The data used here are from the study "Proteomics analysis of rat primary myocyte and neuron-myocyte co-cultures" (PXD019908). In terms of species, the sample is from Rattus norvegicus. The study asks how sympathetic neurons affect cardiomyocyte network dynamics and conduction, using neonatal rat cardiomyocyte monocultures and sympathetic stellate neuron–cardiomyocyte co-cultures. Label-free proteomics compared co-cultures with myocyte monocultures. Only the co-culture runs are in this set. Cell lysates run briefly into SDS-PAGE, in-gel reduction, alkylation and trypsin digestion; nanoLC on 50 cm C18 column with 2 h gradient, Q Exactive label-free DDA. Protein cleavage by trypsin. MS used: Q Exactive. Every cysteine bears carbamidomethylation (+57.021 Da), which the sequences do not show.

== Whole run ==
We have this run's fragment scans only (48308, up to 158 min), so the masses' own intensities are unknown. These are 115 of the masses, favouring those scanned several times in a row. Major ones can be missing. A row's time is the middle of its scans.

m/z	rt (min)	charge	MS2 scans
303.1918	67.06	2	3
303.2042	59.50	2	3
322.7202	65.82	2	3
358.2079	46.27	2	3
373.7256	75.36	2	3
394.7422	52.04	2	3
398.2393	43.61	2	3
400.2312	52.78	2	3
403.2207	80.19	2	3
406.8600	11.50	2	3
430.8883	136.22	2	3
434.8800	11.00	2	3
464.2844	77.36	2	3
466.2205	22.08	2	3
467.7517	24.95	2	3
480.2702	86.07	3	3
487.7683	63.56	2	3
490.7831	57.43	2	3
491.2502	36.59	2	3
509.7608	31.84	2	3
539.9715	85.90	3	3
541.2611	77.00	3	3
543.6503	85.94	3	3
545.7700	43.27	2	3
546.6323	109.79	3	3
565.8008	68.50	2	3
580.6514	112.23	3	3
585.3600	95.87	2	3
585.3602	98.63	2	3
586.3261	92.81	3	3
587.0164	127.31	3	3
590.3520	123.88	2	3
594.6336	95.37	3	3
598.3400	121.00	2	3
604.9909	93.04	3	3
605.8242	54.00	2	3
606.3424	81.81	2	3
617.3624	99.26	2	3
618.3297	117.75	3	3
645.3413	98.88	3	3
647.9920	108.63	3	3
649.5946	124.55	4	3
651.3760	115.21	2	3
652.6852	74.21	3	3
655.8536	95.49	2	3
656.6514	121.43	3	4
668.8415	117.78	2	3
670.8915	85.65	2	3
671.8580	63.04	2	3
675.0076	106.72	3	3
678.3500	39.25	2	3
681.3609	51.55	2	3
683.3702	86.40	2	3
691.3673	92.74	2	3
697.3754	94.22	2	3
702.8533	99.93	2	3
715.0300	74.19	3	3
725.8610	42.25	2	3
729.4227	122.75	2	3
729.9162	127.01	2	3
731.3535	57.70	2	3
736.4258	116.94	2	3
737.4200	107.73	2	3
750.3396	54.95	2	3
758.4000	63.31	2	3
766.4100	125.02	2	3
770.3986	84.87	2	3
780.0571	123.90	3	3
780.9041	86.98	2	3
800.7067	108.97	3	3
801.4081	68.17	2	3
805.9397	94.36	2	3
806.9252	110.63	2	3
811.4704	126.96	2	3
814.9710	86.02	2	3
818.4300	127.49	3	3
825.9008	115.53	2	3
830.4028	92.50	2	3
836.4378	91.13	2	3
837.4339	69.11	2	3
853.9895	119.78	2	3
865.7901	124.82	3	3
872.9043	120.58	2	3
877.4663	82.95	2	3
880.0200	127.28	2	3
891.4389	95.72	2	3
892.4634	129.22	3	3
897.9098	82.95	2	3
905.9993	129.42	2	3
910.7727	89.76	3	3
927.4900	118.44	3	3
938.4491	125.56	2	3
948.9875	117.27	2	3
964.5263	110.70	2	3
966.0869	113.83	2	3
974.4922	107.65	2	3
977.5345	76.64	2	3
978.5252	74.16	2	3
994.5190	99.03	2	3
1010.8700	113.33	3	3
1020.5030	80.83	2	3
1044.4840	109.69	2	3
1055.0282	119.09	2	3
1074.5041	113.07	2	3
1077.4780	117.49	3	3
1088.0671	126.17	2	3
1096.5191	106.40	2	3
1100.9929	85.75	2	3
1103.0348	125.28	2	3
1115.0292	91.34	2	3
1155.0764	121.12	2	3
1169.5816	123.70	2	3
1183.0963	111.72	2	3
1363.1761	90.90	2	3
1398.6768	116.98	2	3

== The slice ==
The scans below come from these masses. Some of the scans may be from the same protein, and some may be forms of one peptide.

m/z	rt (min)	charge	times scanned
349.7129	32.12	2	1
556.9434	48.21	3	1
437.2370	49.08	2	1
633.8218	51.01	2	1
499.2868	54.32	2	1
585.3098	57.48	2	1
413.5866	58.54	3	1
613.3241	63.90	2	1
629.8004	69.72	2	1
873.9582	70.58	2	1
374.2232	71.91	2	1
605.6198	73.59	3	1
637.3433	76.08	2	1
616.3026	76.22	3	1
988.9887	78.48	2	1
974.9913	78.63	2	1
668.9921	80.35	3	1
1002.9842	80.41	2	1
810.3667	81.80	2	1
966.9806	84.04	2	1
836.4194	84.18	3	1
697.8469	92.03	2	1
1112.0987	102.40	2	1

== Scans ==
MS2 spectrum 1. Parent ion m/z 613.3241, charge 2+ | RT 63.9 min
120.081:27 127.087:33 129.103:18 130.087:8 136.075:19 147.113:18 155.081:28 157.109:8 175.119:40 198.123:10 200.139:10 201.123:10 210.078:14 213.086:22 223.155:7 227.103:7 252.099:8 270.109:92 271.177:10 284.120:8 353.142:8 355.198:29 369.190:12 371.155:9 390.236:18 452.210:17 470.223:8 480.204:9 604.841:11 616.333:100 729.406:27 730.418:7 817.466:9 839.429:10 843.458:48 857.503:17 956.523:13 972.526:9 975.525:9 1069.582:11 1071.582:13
Rank 1: GPDINLPEGSVK (confidence 0.99)
Fragment ions: 127.09 is a2 | 129.10 is y1-H2O | 130.09 is y1-NH3 | 147.11 is y1 | 155.08 is b2 | 213.09 is internal PD | 227.10 is internal PE | 252.10 is b3-H2O | 270.11 is b3 | 371.16 is internal PEGS | 390.24 is y4 | 470.22 is internal PEGSV | 480.20 is b5-NH3 | 616.33 is y6 | 729.41 is y7 | 843.46 is y8 | 1071.58 is y10

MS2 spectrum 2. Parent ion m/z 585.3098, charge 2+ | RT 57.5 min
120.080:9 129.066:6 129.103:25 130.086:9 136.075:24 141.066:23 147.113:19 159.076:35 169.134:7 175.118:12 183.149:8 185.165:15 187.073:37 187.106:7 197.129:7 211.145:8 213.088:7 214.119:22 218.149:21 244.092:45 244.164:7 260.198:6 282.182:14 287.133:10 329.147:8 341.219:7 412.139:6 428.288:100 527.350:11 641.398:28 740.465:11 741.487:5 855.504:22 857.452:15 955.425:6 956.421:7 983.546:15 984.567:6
Rank 1: GEGADVNVPLAK (confidence 0.99)
Fragment ions: 129.07 is internal GA | 129.10 is y1-H2O | 130.09 is y1-NH3 | 147.11 is y1 | 159.08 is a2 | 169.13 is internal VP-CO | 183.15 is internal PL-CO | 187.07 is b2 | 197.13 is internal VP | 211.15 is internal PL | 214.12 is internal VN | 218.15 is y2 | 244.09 is b3 | 282.18 is internal PLA | 329.15 is internal DVN | 412.14 is b5-H2O | 428.29 is y4 | 527.35 is y5 | 641.40 is y6 | 740.47 is y7 | 855.50 is y8 | 983.55 is y10

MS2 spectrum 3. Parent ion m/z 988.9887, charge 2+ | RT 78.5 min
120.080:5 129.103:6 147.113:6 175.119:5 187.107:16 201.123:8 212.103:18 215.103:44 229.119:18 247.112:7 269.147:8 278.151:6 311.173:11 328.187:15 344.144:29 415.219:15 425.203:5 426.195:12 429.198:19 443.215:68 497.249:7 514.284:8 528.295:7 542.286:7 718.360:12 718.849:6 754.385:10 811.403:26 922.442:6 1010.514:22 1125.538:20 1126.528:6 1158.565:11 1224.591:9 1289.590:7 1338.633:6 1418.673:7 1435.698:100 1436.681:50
Rank 1: VDIDVPNVDAQGPELHMK (confidence 0.99)
Fragment ions: 129.10 is y1-H2O | 147.11 is y1 | 187.11 is a2 | 201.12 is internal DI-CO | 212.10 is internal PN | 215.10 is b2 | 229.12 is internal DI | 278.15 is y2 | 311.17 is internal VPN | 328.19 is b3 | 344.14 is internal DID | 415.22 is y3 | 425.20 is b4-H2O | 443.22 is b4 | 497.25 is y9-NH3(2+) | 514.28 is a5 | 528.30 is y4 | 542.29 is b5 | 718.36 is y13(2+) | 754.39 is y6 | 811.40 is y7 | 922.44 is y8-NH3 | 1010.51 is y9 | 1125.54 is y10 | 1224.59 is y11 | 1338.63 is y12 | 1418.67 is y13-NH3 | 1435.70 is y13

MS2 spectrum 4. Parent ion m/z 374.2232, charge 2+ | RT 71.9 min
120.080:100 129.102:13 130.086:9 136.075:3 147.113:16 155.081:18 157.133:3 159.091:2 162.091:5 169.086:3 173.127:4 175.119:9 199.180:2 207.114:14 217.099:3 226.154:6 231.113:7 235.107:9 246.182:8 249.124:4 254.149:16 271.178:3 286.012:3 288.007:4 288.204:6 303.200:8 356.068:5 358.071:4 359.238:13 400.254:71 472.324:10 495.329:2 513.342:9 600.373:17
Rank 1: FSIPGVK (confidence 0.99)
Fragment ions: 120.08 is imm. F | 129.10 is y1-H2O | 130.09 is y1-NH3 | 147.11 is y1 | 155.08 is internal PG | 207.11 is a2 | 217.10 is b2-H2O | 235.11 is b2 | 246.18 is y2 | 254.15 is internal PGV | 303.20 is y3 | 400.25 is y4 | 513.34 is y5 | 600.37 is y6

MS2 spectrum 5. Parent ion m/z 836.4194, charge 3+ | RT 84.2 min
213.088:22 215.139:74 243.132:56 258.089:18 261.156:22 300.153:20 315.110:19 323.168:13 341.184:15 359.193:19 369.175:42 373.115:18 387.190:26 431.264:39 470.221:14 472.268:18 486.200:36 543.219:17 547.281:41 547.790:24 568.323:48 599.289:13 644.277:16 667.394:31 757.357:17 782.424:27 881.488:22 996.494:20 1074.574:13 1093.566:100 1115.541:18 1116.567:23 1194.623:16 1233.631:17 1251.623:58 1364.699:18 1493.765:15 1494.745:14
Rank 1: IEGSITGPCVEIGTPDVDVHGLGGK (confidence 0.99)
Fragment ions: 213.09 is internal PD | 215.14 is a2 | 243.13 is b2 | 261.16 is y3 | 300.15 is b3 | 359.19 is a4 | 369.18 is b4-H2O | 387.19 is b4 | 431.26 is y5 | 486.20 is internal PCVE | 547.28 is y11(2+) | 568.32 is y6 | 599.29 is internal PCVEI | 667.39 is y7 | 782.42 is y8 | 881.49 is y9 | 996.49 is y10 | 1093.57 is y11 | 1194.62 is y12 | 1233.63 is y13-H2O | 1251.62 is y13 | 1364.70 is y14 | 1493.77 is y15

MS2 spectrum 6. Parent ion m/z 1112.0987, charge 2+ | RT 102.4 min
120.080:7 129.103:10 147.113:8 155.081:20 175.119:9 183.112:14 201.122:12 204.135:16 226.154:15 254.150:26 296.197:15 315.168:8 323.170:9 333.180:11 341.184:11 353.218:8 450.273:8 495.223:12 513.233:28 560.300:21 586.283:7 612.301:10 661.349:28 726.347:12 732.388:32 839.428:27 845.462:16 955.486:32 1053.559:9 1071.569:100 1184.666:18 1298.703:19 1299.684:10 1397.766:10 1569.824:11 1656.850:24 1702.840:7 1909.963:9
Rank 1: VTLPGVSGDVNLPEIATGGLEGK (confidence 0.99)
Fragment ions: 129.10 is y1-H2O | 147.11 is y1 | 155.08 is internal PG | 183.11 is b2-H2O | 201.12 is b2 | 204.14 is y2 | 254.15 is internal PGV | 296.20 is b3-H2O | 315.17 is y3-H2O | 333.18 is y3 | 341.18 is internal PGVS | 450.27 is b5-H2O | 513.23 is internal PGVSGD | 560.30 is y6 | 661.35 is y7 | 732.39 is y8 | 845.46 is y9 | 955.49 is y20(2+) | 1053.56 is y11-H2O | 1071.57 is y11 | 1184.67 is y12 | 1298.70 is y13 | 1397.77 is y14 | 1569.82 is y16 | 1656.85 is y17 | 1909.96 is y20

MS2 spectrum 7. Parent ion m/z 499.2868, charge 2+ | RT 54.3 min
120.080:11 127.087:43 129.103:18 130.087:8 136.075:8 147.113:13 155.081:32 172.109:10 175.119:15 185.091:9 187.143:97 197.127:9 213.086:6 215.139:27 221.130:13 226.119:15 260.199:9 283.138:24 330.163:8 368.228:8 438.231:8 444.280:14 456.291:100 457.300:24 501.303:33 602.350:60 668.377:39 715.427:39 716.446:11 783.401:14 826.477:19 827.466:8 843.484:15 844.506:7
Rank 1: GPQITGPSLK (confidence 0.99)
Fragment ions: 127.09 is a2 | 129.10 is y1-H2O | 130.09 is y1-NH3 | 147.11 is y1 | 155.08 is b2 | 260.20 is y2 | 283.14 is b3 | 444.28 is y4 | 501.30 is y5 | 602.35 is y6 | 715.43 is y7 | 826.48 is y8-NH3 | 843.48 is y8

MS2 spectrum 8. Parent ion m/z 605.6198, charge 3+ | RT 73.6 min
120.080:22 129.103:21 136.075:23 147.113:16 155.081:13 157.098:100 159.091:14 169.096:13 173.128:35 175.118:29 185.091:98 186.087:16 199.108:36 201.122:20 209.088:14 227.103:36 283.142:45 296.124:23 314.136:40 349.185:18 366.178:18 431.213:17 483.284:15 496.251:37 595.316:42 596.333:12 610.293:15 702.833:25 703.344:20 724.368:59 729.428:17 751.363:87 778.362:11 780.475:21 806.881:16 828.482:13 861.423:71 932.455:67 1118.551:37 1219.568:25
Rank 1: SPEPGQTWAHEVFSSR (confidence 0.99)
Fragment ions: 120.08 is imm. F | 155.08 is internal PG | 157.10 is a2 | 159.09 is imm. W | 175.12 is y1 | 185.09 is b2 | 186.09 is internal GQ | 199.11 is internal PE-CO | 227.10 is internal PE | 283.14 is internal PGQ | 296.12 is b3-H2O | 314.14 is b3 | 349.19 is y3 | 366.18 is internal HEV | 431.21 is y7(2+) | 496.25 is y4 | 595.32 is y5 | 610.29 is y10(2+) | 702.83 is y12(2+) | 724.37 is y6 | 751.36 is y13(2+) | 806.88 is y14-H2O(2+) | 861.42 is y7 | 932.46 is y8 | 1118.55 is y9 | 1219.57 is y10

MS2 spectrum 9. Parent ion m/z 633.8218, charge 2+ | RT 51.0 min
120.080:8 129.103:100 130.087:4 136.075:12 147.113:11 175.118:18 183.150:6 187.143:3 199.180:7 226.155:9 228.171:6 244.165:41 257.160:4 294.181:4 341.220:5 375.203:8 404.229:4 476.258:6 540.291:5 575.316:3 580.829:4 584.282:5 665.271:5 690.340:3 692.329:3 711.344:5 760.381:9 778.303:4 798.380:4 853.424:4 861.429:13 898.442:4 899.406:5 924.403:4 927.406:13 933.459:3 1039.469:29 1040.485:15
Rank 1: VKGEYDVTMPK (confidence 0.99)
Fragment ions: 129.10 is y1-H2O | 130.09 is y1-NH3 | 136.08 is imm. Y | 147.11 is y1 | 226.16 is y2-H2O | 228.17 is b2 | 244.17 is y2 | 375.20 is y3 | 476.26 is y4 | 575.32 is y5 | 584.28 is y10(2+) | 690.34 is y6 | 692.33 is b6 | 853.42 is y7 | 1039.47 is y9

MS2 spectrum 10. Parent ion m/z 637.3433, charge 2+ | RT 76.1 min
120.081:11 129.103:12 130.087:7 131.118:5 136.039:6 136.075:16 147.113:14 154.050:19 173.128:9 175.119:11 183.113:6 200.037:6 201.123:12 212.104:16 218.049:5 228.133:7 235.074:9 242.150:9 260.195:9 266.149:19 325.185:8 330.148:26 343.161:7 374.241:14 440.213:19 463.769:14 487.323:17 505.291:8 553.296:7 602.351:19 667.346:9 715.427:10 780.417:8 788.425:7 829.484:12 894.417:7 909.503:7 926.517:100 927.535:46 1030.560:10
Rank 1: ISM[Oxidation]PNIDLNLK (confidence 0.99)
Fragment ions: 129.10 is y1-H2O | 130.09 is y1-NH3 | 147.11 is y1 | 173.13 is a2 | 183.11 is b2-H2O | 201.12 is b2 | 212.10 is internal PN | 228.13 is internal NI | 235.07 is internal SM[Oxidation] | 260.20 is y2 | 325.19 is internal PNI | 330.15 is b3-H2O | 343.16 is internal NID | 374.24 is y3 | 440.21 is internal PNID | 463.77 is y8(2+) | 487.32 is y4 | 553.30 is internal PNIDL | 602.35 is y5 | 715.43 is y6 | 829.48 is y7 | 909.50 is y8-NH3 | 926.52 is y8

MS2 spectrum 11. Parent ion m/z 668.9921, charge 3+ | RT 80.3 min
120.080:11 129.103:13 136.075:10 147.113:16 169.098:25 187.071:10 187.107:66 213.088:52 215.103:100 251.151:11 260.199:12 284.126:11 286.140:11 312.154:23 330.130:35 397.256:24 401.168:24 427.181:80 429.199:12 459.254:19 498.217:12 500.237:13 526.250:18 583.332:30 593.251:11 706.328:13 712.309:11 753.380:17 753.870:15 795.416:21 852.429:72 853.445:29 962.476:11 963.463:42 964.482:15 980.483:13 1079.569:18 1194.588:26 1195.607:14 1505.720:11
Rank 1: VDVDAPDVDVQGPDWHLK (confidence 0.98)
Fragment ions: 129.10 is y1-H2O | 147.11 is y1 | 169.10 is internal AP | 187.07 is internal DA | 187.11 is a2 | 213.09 is internal PD | 215.10 is b2 | 251.15 is internal HL | 260.20 is y2 | 284.13 is internal DAP | 286.14 is internal VDA | 312.15 is internal PDV | 330.13 is internal DVD | 397.26 is y3 | 401.17 is internal DVDA | 427.18 is internal PDVD | 429.20 is b4 | 500.24 is b5 | 526.25 is internal PDVDV | 583.33 is y4 | 712.31 is b7 | 753.38 is y13(2+) | 795.42 is y6 | 852.43 is y7 | 962.48 is y8-H2O | 963.46 is y8-NH3 | 980.48 is y8 | 1079.57 is y9 | 1194.59 is y10 | 1505.72 is y13

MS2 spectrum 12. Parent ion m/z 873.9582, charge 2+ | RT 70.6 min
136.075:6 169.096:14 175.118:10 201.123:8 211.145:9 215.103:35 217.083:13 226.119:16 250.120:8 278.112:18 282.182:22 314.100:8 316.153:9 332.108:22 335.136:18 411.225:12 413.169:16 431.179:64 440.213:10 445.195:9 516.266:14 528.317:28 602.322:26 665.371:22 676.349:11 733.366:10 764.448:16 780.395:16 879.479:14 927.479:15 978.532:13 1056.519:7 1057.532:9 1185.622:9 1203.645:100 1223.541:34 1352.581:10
Rank 1: VDTDIPQVDVHGPNLK (confidence 0.90)
Fragment ions: 211.15 is internal IP | 215.10 is b2 | 217.08 is internal DT | 226.12 is internal PQ | 314.10 is internal DTD-H2O | 316.15 is b3 | 332.11 is internal DTD | 413.17 is b4-H2O | 431.18 is b4 | 440.21 is internal PQVD | 445.20 is internal DTDI | 528.32 is y5 | 602.32 is y11(2+) | 665.37 is y6 | 764.45 is y7 | 879.48 is y8 | 978.53 is y9 | 1185.62 is y11-H2O | 1203.65 is y11

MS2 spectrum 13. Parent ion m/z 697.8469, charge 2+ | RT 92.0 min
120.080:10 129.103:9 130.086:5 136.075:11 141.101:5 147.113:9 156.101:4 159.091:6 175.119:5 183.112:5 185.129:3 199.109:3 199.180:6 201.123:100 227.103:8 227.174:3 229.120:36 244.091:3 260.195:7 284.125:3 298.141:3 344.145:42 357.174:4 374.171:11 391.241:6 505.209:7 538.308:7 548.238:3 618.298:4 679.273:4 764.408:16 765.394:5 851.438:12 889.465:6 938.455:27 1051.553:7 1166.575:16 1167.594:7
Rank 1: DIDISSPEFMIK (confidence 0.99)
Fragment ions: 120.08 is imm. F | 129.10 is y1-H2O | 130.09 is y1-NH3 | 147.11 is y1 | 199.11 is internal PE-CO | 201.12 is a2 | 227.10 is internal PE | 229.12 is b2 | 260.20 is y2 | 344.15 is b3 | 374.17 is internal PEF | 391.24 is y3 | 538.31 is y4 | 618.30 is internal PEFMI | 764.41 is y6 | 851.44 is y7 | 938.46 is y8 | 1051.55 is y9 | 1166.58 is y10

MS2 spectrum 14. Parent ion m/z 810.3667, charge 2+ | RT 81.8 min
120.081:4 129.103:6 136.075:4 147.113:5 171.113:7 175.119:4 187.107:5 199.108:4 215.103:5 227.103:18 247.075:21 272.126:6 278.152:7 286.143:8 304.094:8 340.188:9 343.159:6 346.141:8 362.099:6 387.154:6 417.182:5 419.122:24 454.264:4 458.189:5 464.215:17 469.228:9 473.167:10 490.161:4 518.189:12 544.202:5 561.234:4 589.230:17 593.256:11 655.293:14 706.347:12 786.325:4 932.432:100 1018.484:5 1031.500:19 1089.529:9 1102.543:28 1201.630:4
Rank 1: GDMDVAVPEIEGEMK (confidence 0.99)
Fragment ions: 129.10 is y1-H2O | 147.11 is y1 | 171.11 is internal VA | 187.11 is internal DV-CO | 199.11 is internal PE-CO | 215.10 is internal DV | 227.10 is internal PE | 247.08 is internal DM | 278.15 is y2 | 304.09 is b3 | 340.19 is internal PEI | 346.14 is internal MDV | 362.10 is internal DMD | 419.12 is b4 | 464.22 is y4 | 469.23 is internal PEIE | 518.19 is b5 | 561.23 is a6 | 589.23 is b6 | 593.26 is y5 | 655.29 is internal PEIEGE | 706.35 is y6 | 932.43 is y8 | 1031.50 is y9 | 1102.54 is y10 | 1201.63 is y11

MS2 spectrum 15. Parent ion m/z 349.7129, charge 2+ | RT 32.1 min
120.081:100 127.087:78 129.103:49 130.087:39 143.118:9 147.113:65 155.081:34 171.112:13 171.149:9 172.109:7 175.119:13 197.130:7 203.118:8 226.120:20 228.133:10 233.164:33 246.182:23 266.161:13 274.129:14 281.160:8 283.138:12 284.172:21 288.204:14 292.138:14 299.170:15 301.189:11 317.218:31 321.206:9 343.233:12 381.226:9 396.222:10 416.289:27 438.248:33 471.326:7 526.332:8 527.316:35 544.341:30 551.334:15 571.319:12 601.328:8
Rank 1: GPQVAVK (confidence 0.99)
Fragment ions: 127.09 is a2 | 129.10 is y1-H2O | 130.09 is y1-NH3 | 143.12 is internal VA-CO | 147.11 is y1 | 155.08 is b2 | 171.11 is internal VA | 226.12 is internal PQ | 228.13 is internal QV | 246.18 is y2 | 283.14 is b3 | 299.17 is internal QVA | 317.22 is y3 | 321.21 is y6(2+) | 396.22 is internal PQVA | 416.29 is y4 | 527.32 is y5-NH3 | 544.34 is y5

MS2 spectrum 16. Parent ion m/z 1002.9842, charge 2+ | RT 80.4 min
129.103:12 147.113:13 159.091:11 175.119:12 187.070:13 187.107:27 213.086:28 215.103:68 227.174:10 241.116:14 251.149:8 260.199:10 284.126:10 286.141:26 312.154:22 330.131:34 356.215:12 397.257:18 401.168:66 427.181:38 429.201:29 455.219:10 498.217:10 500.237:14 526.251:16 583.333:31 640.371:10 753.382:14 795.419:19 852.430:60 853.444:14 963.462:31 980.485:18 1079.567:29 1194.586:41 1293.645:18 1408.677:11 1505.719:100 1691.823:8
Same neutral mass as scan 11, at another charge and at about the same time. Shared peaks include that scan's y4, y6, y7, y8, y9, y10, y13 and y13(2+).
Rank 1: VDVDAPDVDVQGPDWHLK (confidence 0.99)
Fragment ions: 129.10 is y1-H2O | 147.11 is y1 | 159.09 is imm. W | 187.07 is internal DA | 187.11 is a2 | 213.09 is internal PD | 215.10 is b2 | 251.15 is internal HL | 260.20 is y2 | 284.13 is internal DAP | 286.14 is internal VDA | 312.15 is internal PDV | 330.13 is internal DVD | 397.26 is y3 | 401.17 is internal DVDA | 427.18 is internal PDVD | 429.20 is b4 | 500.24 is b5 | 526.25 is internal PDVDV | 583.33 is y4 | 753.38 is y13(2+) | 795.42 is y6 | 852.43 is y7 | 963.46 is y8-NH3 | 980.49 is y8 | 1079.57 is y9 | 1194.59 is y10 | 1293.65 is y11 | 1408.68 is y12 | 1505.72 is y13 | 1691.82 is y15

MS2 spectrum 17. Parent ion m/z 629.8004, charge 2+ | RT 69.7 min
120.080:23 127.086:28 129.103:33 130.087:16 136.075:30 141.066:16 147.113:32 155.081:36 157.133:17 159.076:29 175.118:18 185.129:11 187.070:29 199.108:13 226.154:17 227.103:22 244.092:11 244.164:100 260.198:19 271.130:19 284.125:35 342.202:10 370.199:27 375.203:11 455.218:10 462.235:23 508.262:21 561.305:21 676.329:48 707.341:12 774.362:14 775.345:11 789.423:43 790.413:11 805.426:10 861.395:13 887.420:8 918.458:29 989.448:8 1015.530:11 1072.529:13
Rank 1: GEGPELDVSMPK (confidence 0.99)
Fragment ions: 127.09 is internal GP-CO | 129.10 is y1-H2O | 130.09 is y1-NH3 | 147.11 is y1 | 155.08 is internal GP | 159.08 is a2 | 187.07 is b2 | 199.11 is internal PE-CO | 226.15 is y2-H2O | 227.10 is internal PE | 244.09 is b3 | 244.16 is y2 | 284.13 is internal EGP | 375.20 is y3 | 462.24 is y4 | 508.26 is y9(2+) | 561.31 is y5 | 676.33 is y6 | 789.42 is y7 | 918.46 is y8 | 1015.53 is y9 | 1072.53 is y10

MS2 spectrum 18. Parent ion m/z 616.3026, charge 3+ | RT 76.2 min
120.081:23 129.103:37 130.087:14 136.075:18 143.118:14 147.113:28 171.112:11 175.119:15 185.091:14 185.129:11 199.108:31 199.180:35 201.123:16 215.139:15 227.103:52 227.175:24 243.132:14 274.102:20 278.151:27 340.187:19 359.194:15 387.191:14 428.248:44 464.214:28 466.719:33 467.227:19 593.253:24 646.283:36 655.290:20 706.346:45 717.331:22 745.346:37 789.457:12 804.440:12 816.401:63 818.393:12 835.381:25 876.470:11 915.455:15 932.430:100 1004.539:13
Relative to scan 14, the neutral mass is about 227.17 Da heavier. Recurring here: scan 14's y1, y2, y4, y5, y6 and y8. Moved by the same mass: scan 14's b4 to 646.28 (b6 here), b5 to 745.35 (b7 here).
Rank 1: VKGDMDVAVPEIEGEMK (confidence 0.99)
Fragment ions: 129.10 is y1-H2O | 130.09 is y1-NH3 | 143.12 is internal VA-CO | 147.11 is y1 | 171.11 is internal VA | 199.11 is internal PE-CO | 215.14 is internal EI-CO | 227.10 is internal PE | 243.13 is internal EI | 278.15 is y2 | 340.19 is internal PEI | 464.21 is y4 | 466.72 is y8(2+) | 593.25 is y5 | 646.28 is b6 | 655.29 is internal PEIEGE | 706.35 is y6 | 745.35 is b7 | 835.38 is y7 | 915.46 is b9 | 932.43 is y8

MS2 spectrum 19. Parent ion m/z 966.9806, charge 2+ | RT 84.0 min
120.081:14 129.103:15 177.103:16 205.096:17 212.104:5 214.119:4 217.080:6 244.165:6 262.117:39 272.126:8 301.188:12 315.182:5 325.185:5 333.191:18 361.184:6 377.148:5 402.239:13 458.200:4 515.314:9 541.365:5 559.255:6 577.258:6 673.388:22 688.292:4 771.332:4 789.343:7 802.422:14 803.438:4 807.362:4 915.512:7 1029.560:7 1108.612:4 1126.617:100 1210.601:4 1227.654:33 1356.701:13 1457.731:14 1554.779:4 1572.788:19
Rank 1: GFGVDTETPNLEGTLTGPK (confidence 0.99)
Fragment ions: 120.08 is imm. F | 129.10 is y1-H2O | 177.10 is a2 | 205.10 is b2 | 212.10 is internal PN | 217.08 is internal DT | 244.17 is y2 | 262.12 is b3 | 272.13 is internal GVD | 301.19 is y3 | 325.19 is internal PNL | 333.19 is a4 | 361.18 is b4 | 402.24 is y4 | 458.20 is b5-H2O | 515.31 is y5 | 559.26 is b6-H2O | 577.26 is b6 | 673.39 is y7 | 688.29 is b7-H2O | 789.34 is b8-H2O | 802.42 is y8 | 807.36 is b8 | 915.51 is y9 | 1029.56 is y10 | 1108.61 is y11-H2O | 1126.62 is y11 | 1227.65 is y12 | 1356.70 is y13 | 1457.73 is y14 | 1554.78 is y15-H2O | 1572.79 is y15

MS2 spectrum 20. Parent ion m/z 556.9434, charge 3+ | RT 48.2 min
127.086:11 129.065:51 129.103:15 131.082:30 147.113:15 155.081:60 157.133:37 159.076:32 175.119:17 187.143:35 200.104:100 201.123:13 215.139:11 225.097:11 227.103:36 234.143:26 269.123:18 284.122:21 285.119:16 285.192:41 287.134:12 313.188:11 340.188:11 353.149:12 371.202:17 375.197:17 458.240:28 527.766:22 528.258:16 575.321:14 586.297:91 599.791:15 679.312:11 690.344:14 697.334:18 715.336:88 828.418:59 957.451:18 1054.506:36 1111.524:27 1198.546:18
Rank 1: AGAISASGPELEGASHSK (confidence 0.99)
Fragment ions: 127.09 is internal GP-CO | 129.07 is b2 | 129.10 is y1-H2O | 131.08 is internal SA-CO | 147.11 is y1 | 155.08 is internal GP | 159.08 is internal SA | 200.10 is b3 | 201.12 is internal IS | 225.10 is internal SH | 227.10 is internal PE | 234.14 is y2 | 284.12 is internal GPE | 285.19 is a4 | 313.19 is b4 | 340.19 is internal PEL | 371.20 is y3 | 458.24 is y4 | 527.77 is y10(2+) | 586.30 is y6 | 599.79 is y12(2+) | 697.33 is y7-H2O | 715.34 is y7 | 828.42 is y8 | 957.45 is y9 | 1054.51 is y10 | 1111.52 is y11 | 1198.55 is y12

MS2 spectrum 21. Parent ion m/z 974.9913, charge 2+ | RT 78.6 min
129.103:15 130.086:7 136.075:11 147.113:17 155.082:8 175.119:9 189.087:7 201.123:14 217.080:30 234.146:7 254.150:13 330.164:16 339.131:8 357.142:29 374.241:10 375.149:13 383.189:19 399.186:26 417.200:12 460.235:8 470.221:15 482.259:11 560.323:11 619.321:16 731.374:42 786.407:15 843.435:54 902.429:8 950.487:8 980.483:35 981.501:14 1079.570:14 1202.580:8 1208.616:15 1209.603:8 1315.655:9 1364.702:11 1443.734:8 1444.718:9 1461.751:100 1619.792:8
Rank 1: TDISAPGVEVHGPEWNLK (confidence 0.99)
Fragment ions: 129.10 is y1-H2O | 130.09 is y1-NH3 | 147.11 is y1 | 155.08 is internal PG | 189.09 is a2 | 201.12 is internal IS | 217.08 is b2 | 254.15 is internal PGV | 330.16 is b3 | 374.24 is y3 | 399.19 is b4-H2O | 417.20 is b4 | 470.22 is b5-H2O | 482.26 is internal PGVEV | 560.32 is y4 | 619.32 is internal PGVEVH | 731.37 is y13(2+) | 786.41 is y6 | 843.44 is y7 | 980.48 is y8 | 1079.57 is y9 | 1208.62 is y10 | 1364.70 is y12 | 1443.73 is y13-H2O | 1444.72 is y13-NH3 | 1461.75 is y13 | 1619.79 is y15

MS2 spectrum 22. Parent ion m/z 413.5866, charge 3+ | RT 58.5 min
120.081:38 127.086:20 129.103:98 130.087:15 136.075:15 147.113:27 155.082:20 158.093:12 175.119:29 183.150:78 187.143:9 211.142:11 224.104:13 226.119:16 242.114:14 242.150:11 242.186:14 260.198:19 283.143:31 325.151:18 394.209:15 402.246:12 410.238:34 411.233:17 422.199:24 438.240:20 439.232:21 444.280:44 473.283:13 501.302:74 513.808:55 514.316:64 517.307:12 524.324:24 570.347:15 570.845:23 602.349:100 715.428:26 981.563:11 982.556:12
Compared with scan 7, the neutral mass is about 241.18 Da heavier. Shared peaks include scan 7's y1, y2, y4, y5, y6 and y7. Shifted by that mass: scan 7's b3 to 524.32 (b5 here).
Rank 1: LKGPQITGPSLK (confidence 0.99)
Fragment ions: 129.10 is y1-H2O | 130.09 is y1-NH3 | 147.11 is y1 | 224.10 is internal GPS-H2O | 242.11 is internal GPS | 242.15 is y5-H2O(2+) | 242.19 is b2 | 260.20 is y2 | 411.23 is internal KGPQ | 444.28 is y4 | 501.30 is y5 | 524.32 is b5 | 602.35 is y6 | 715.43 is y7

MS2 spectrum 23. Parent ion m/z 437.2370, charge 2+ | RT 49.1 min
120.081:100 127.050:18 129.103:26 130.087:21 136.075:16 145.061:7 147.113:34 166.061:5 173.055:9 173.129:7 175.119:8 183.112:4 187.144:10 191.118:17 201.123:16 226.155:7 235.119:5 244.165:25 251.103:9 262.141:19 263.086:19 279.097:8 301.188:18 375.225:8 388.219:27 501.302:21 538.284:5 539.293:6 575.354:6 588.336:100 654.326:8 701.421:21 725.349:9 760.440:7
Rank 1: GDISLSGPK (confidence 0.99)
Fragment ions: 129.10 is y1-H2O | 130.09 is y1-NH3 | 145.06 is a2 | 147.11 is y1 | 173.06 is b2 | 173.13 is internal IS-CO | 183.11 is internal IS-H2O | 201.12 is internal IS | 226.16 is y2-H2O | 244.17 is y2 | 301.19 is y3 | 388.22 is y4 | 501.30 is y5 | 588.34 is y6 | 701.42 is y7

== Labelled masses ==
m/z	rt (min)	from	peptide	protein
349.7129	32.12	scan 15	GPQVAVK	Ahnak
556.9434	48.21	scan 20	AGAISASGPELEGASHSK	Ahnak
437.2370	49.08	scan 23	GDISLSGPK	Ahnak
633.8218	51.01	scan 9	VKGEYDVTMPK	Ahnak
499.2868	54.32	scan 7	GPQITGPSLK	Ahnak
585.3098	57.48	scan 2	GEGADVNVPLAK	Ahnak
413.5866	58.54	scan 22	LKGPQITGPSLK	Ahnak
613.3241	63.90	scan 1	GPDINLPEGSVK	Ahnak
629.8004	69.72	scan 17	GEGPELDVSMPK	Ahnak
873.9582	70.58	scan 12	VDTDIPQVDVHGPNLK	Ahnak
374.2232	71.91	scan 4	FSIPGVK	Ahnak
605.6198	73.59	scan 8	SPEPGQTWAHEVFSSR	Ahnak
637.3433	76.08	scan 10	ISM[Oxidation]PNIDLNLK	Ahnak
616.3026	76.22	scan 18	VKGDMDVAVPEIEGEMK	Ahnak
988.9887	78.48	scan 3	VDIDVPNVDAQGPELHMK	Ahnak
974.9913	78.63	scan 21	TDISAPGVEVHGPEWNLK	Ahnak
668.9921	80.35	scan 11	VDVDAPDVDVQGPDWHLK	Ahnak
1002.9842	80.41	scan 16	VDVDAPDVDVQGPDWHLK	Ahnak
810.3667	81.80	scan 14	GDMDVAVPEIEGEMK	Ahnak
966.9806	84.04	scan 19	GFGVDTETPNLEGTLTGPK	Ahnak
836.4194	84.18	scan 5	IEGSITGPCVEIGTPDVDVHGLGGK	Ahnak
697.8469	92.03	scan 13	DIDISSPEFMIK	Ahnak
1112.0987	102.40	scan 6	VTLPGVSGDVNLPEIATGGLEGK	Ahnak

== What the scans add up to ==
- Scans 1, 2, 3, 4, 5, 6, 7, 8, 9, 10, 11, 12, 13, 14, 15, 16, 17, 18, 19, 20, 21, 22 and 23: 22 peptides of AHNAK nucleoprotein (Ahnak, A0ABK0LFP9). These scans cover residues 129-144, 208-219, 263-280, 411-422, 446-470, 497-519, 568-593, 647-664, 668-695, 714-725, 763-778, 889-906, 990-1000, 1043-1054, 1259-1276, 1474-1484 and 1488-1504 of its 5678 residues.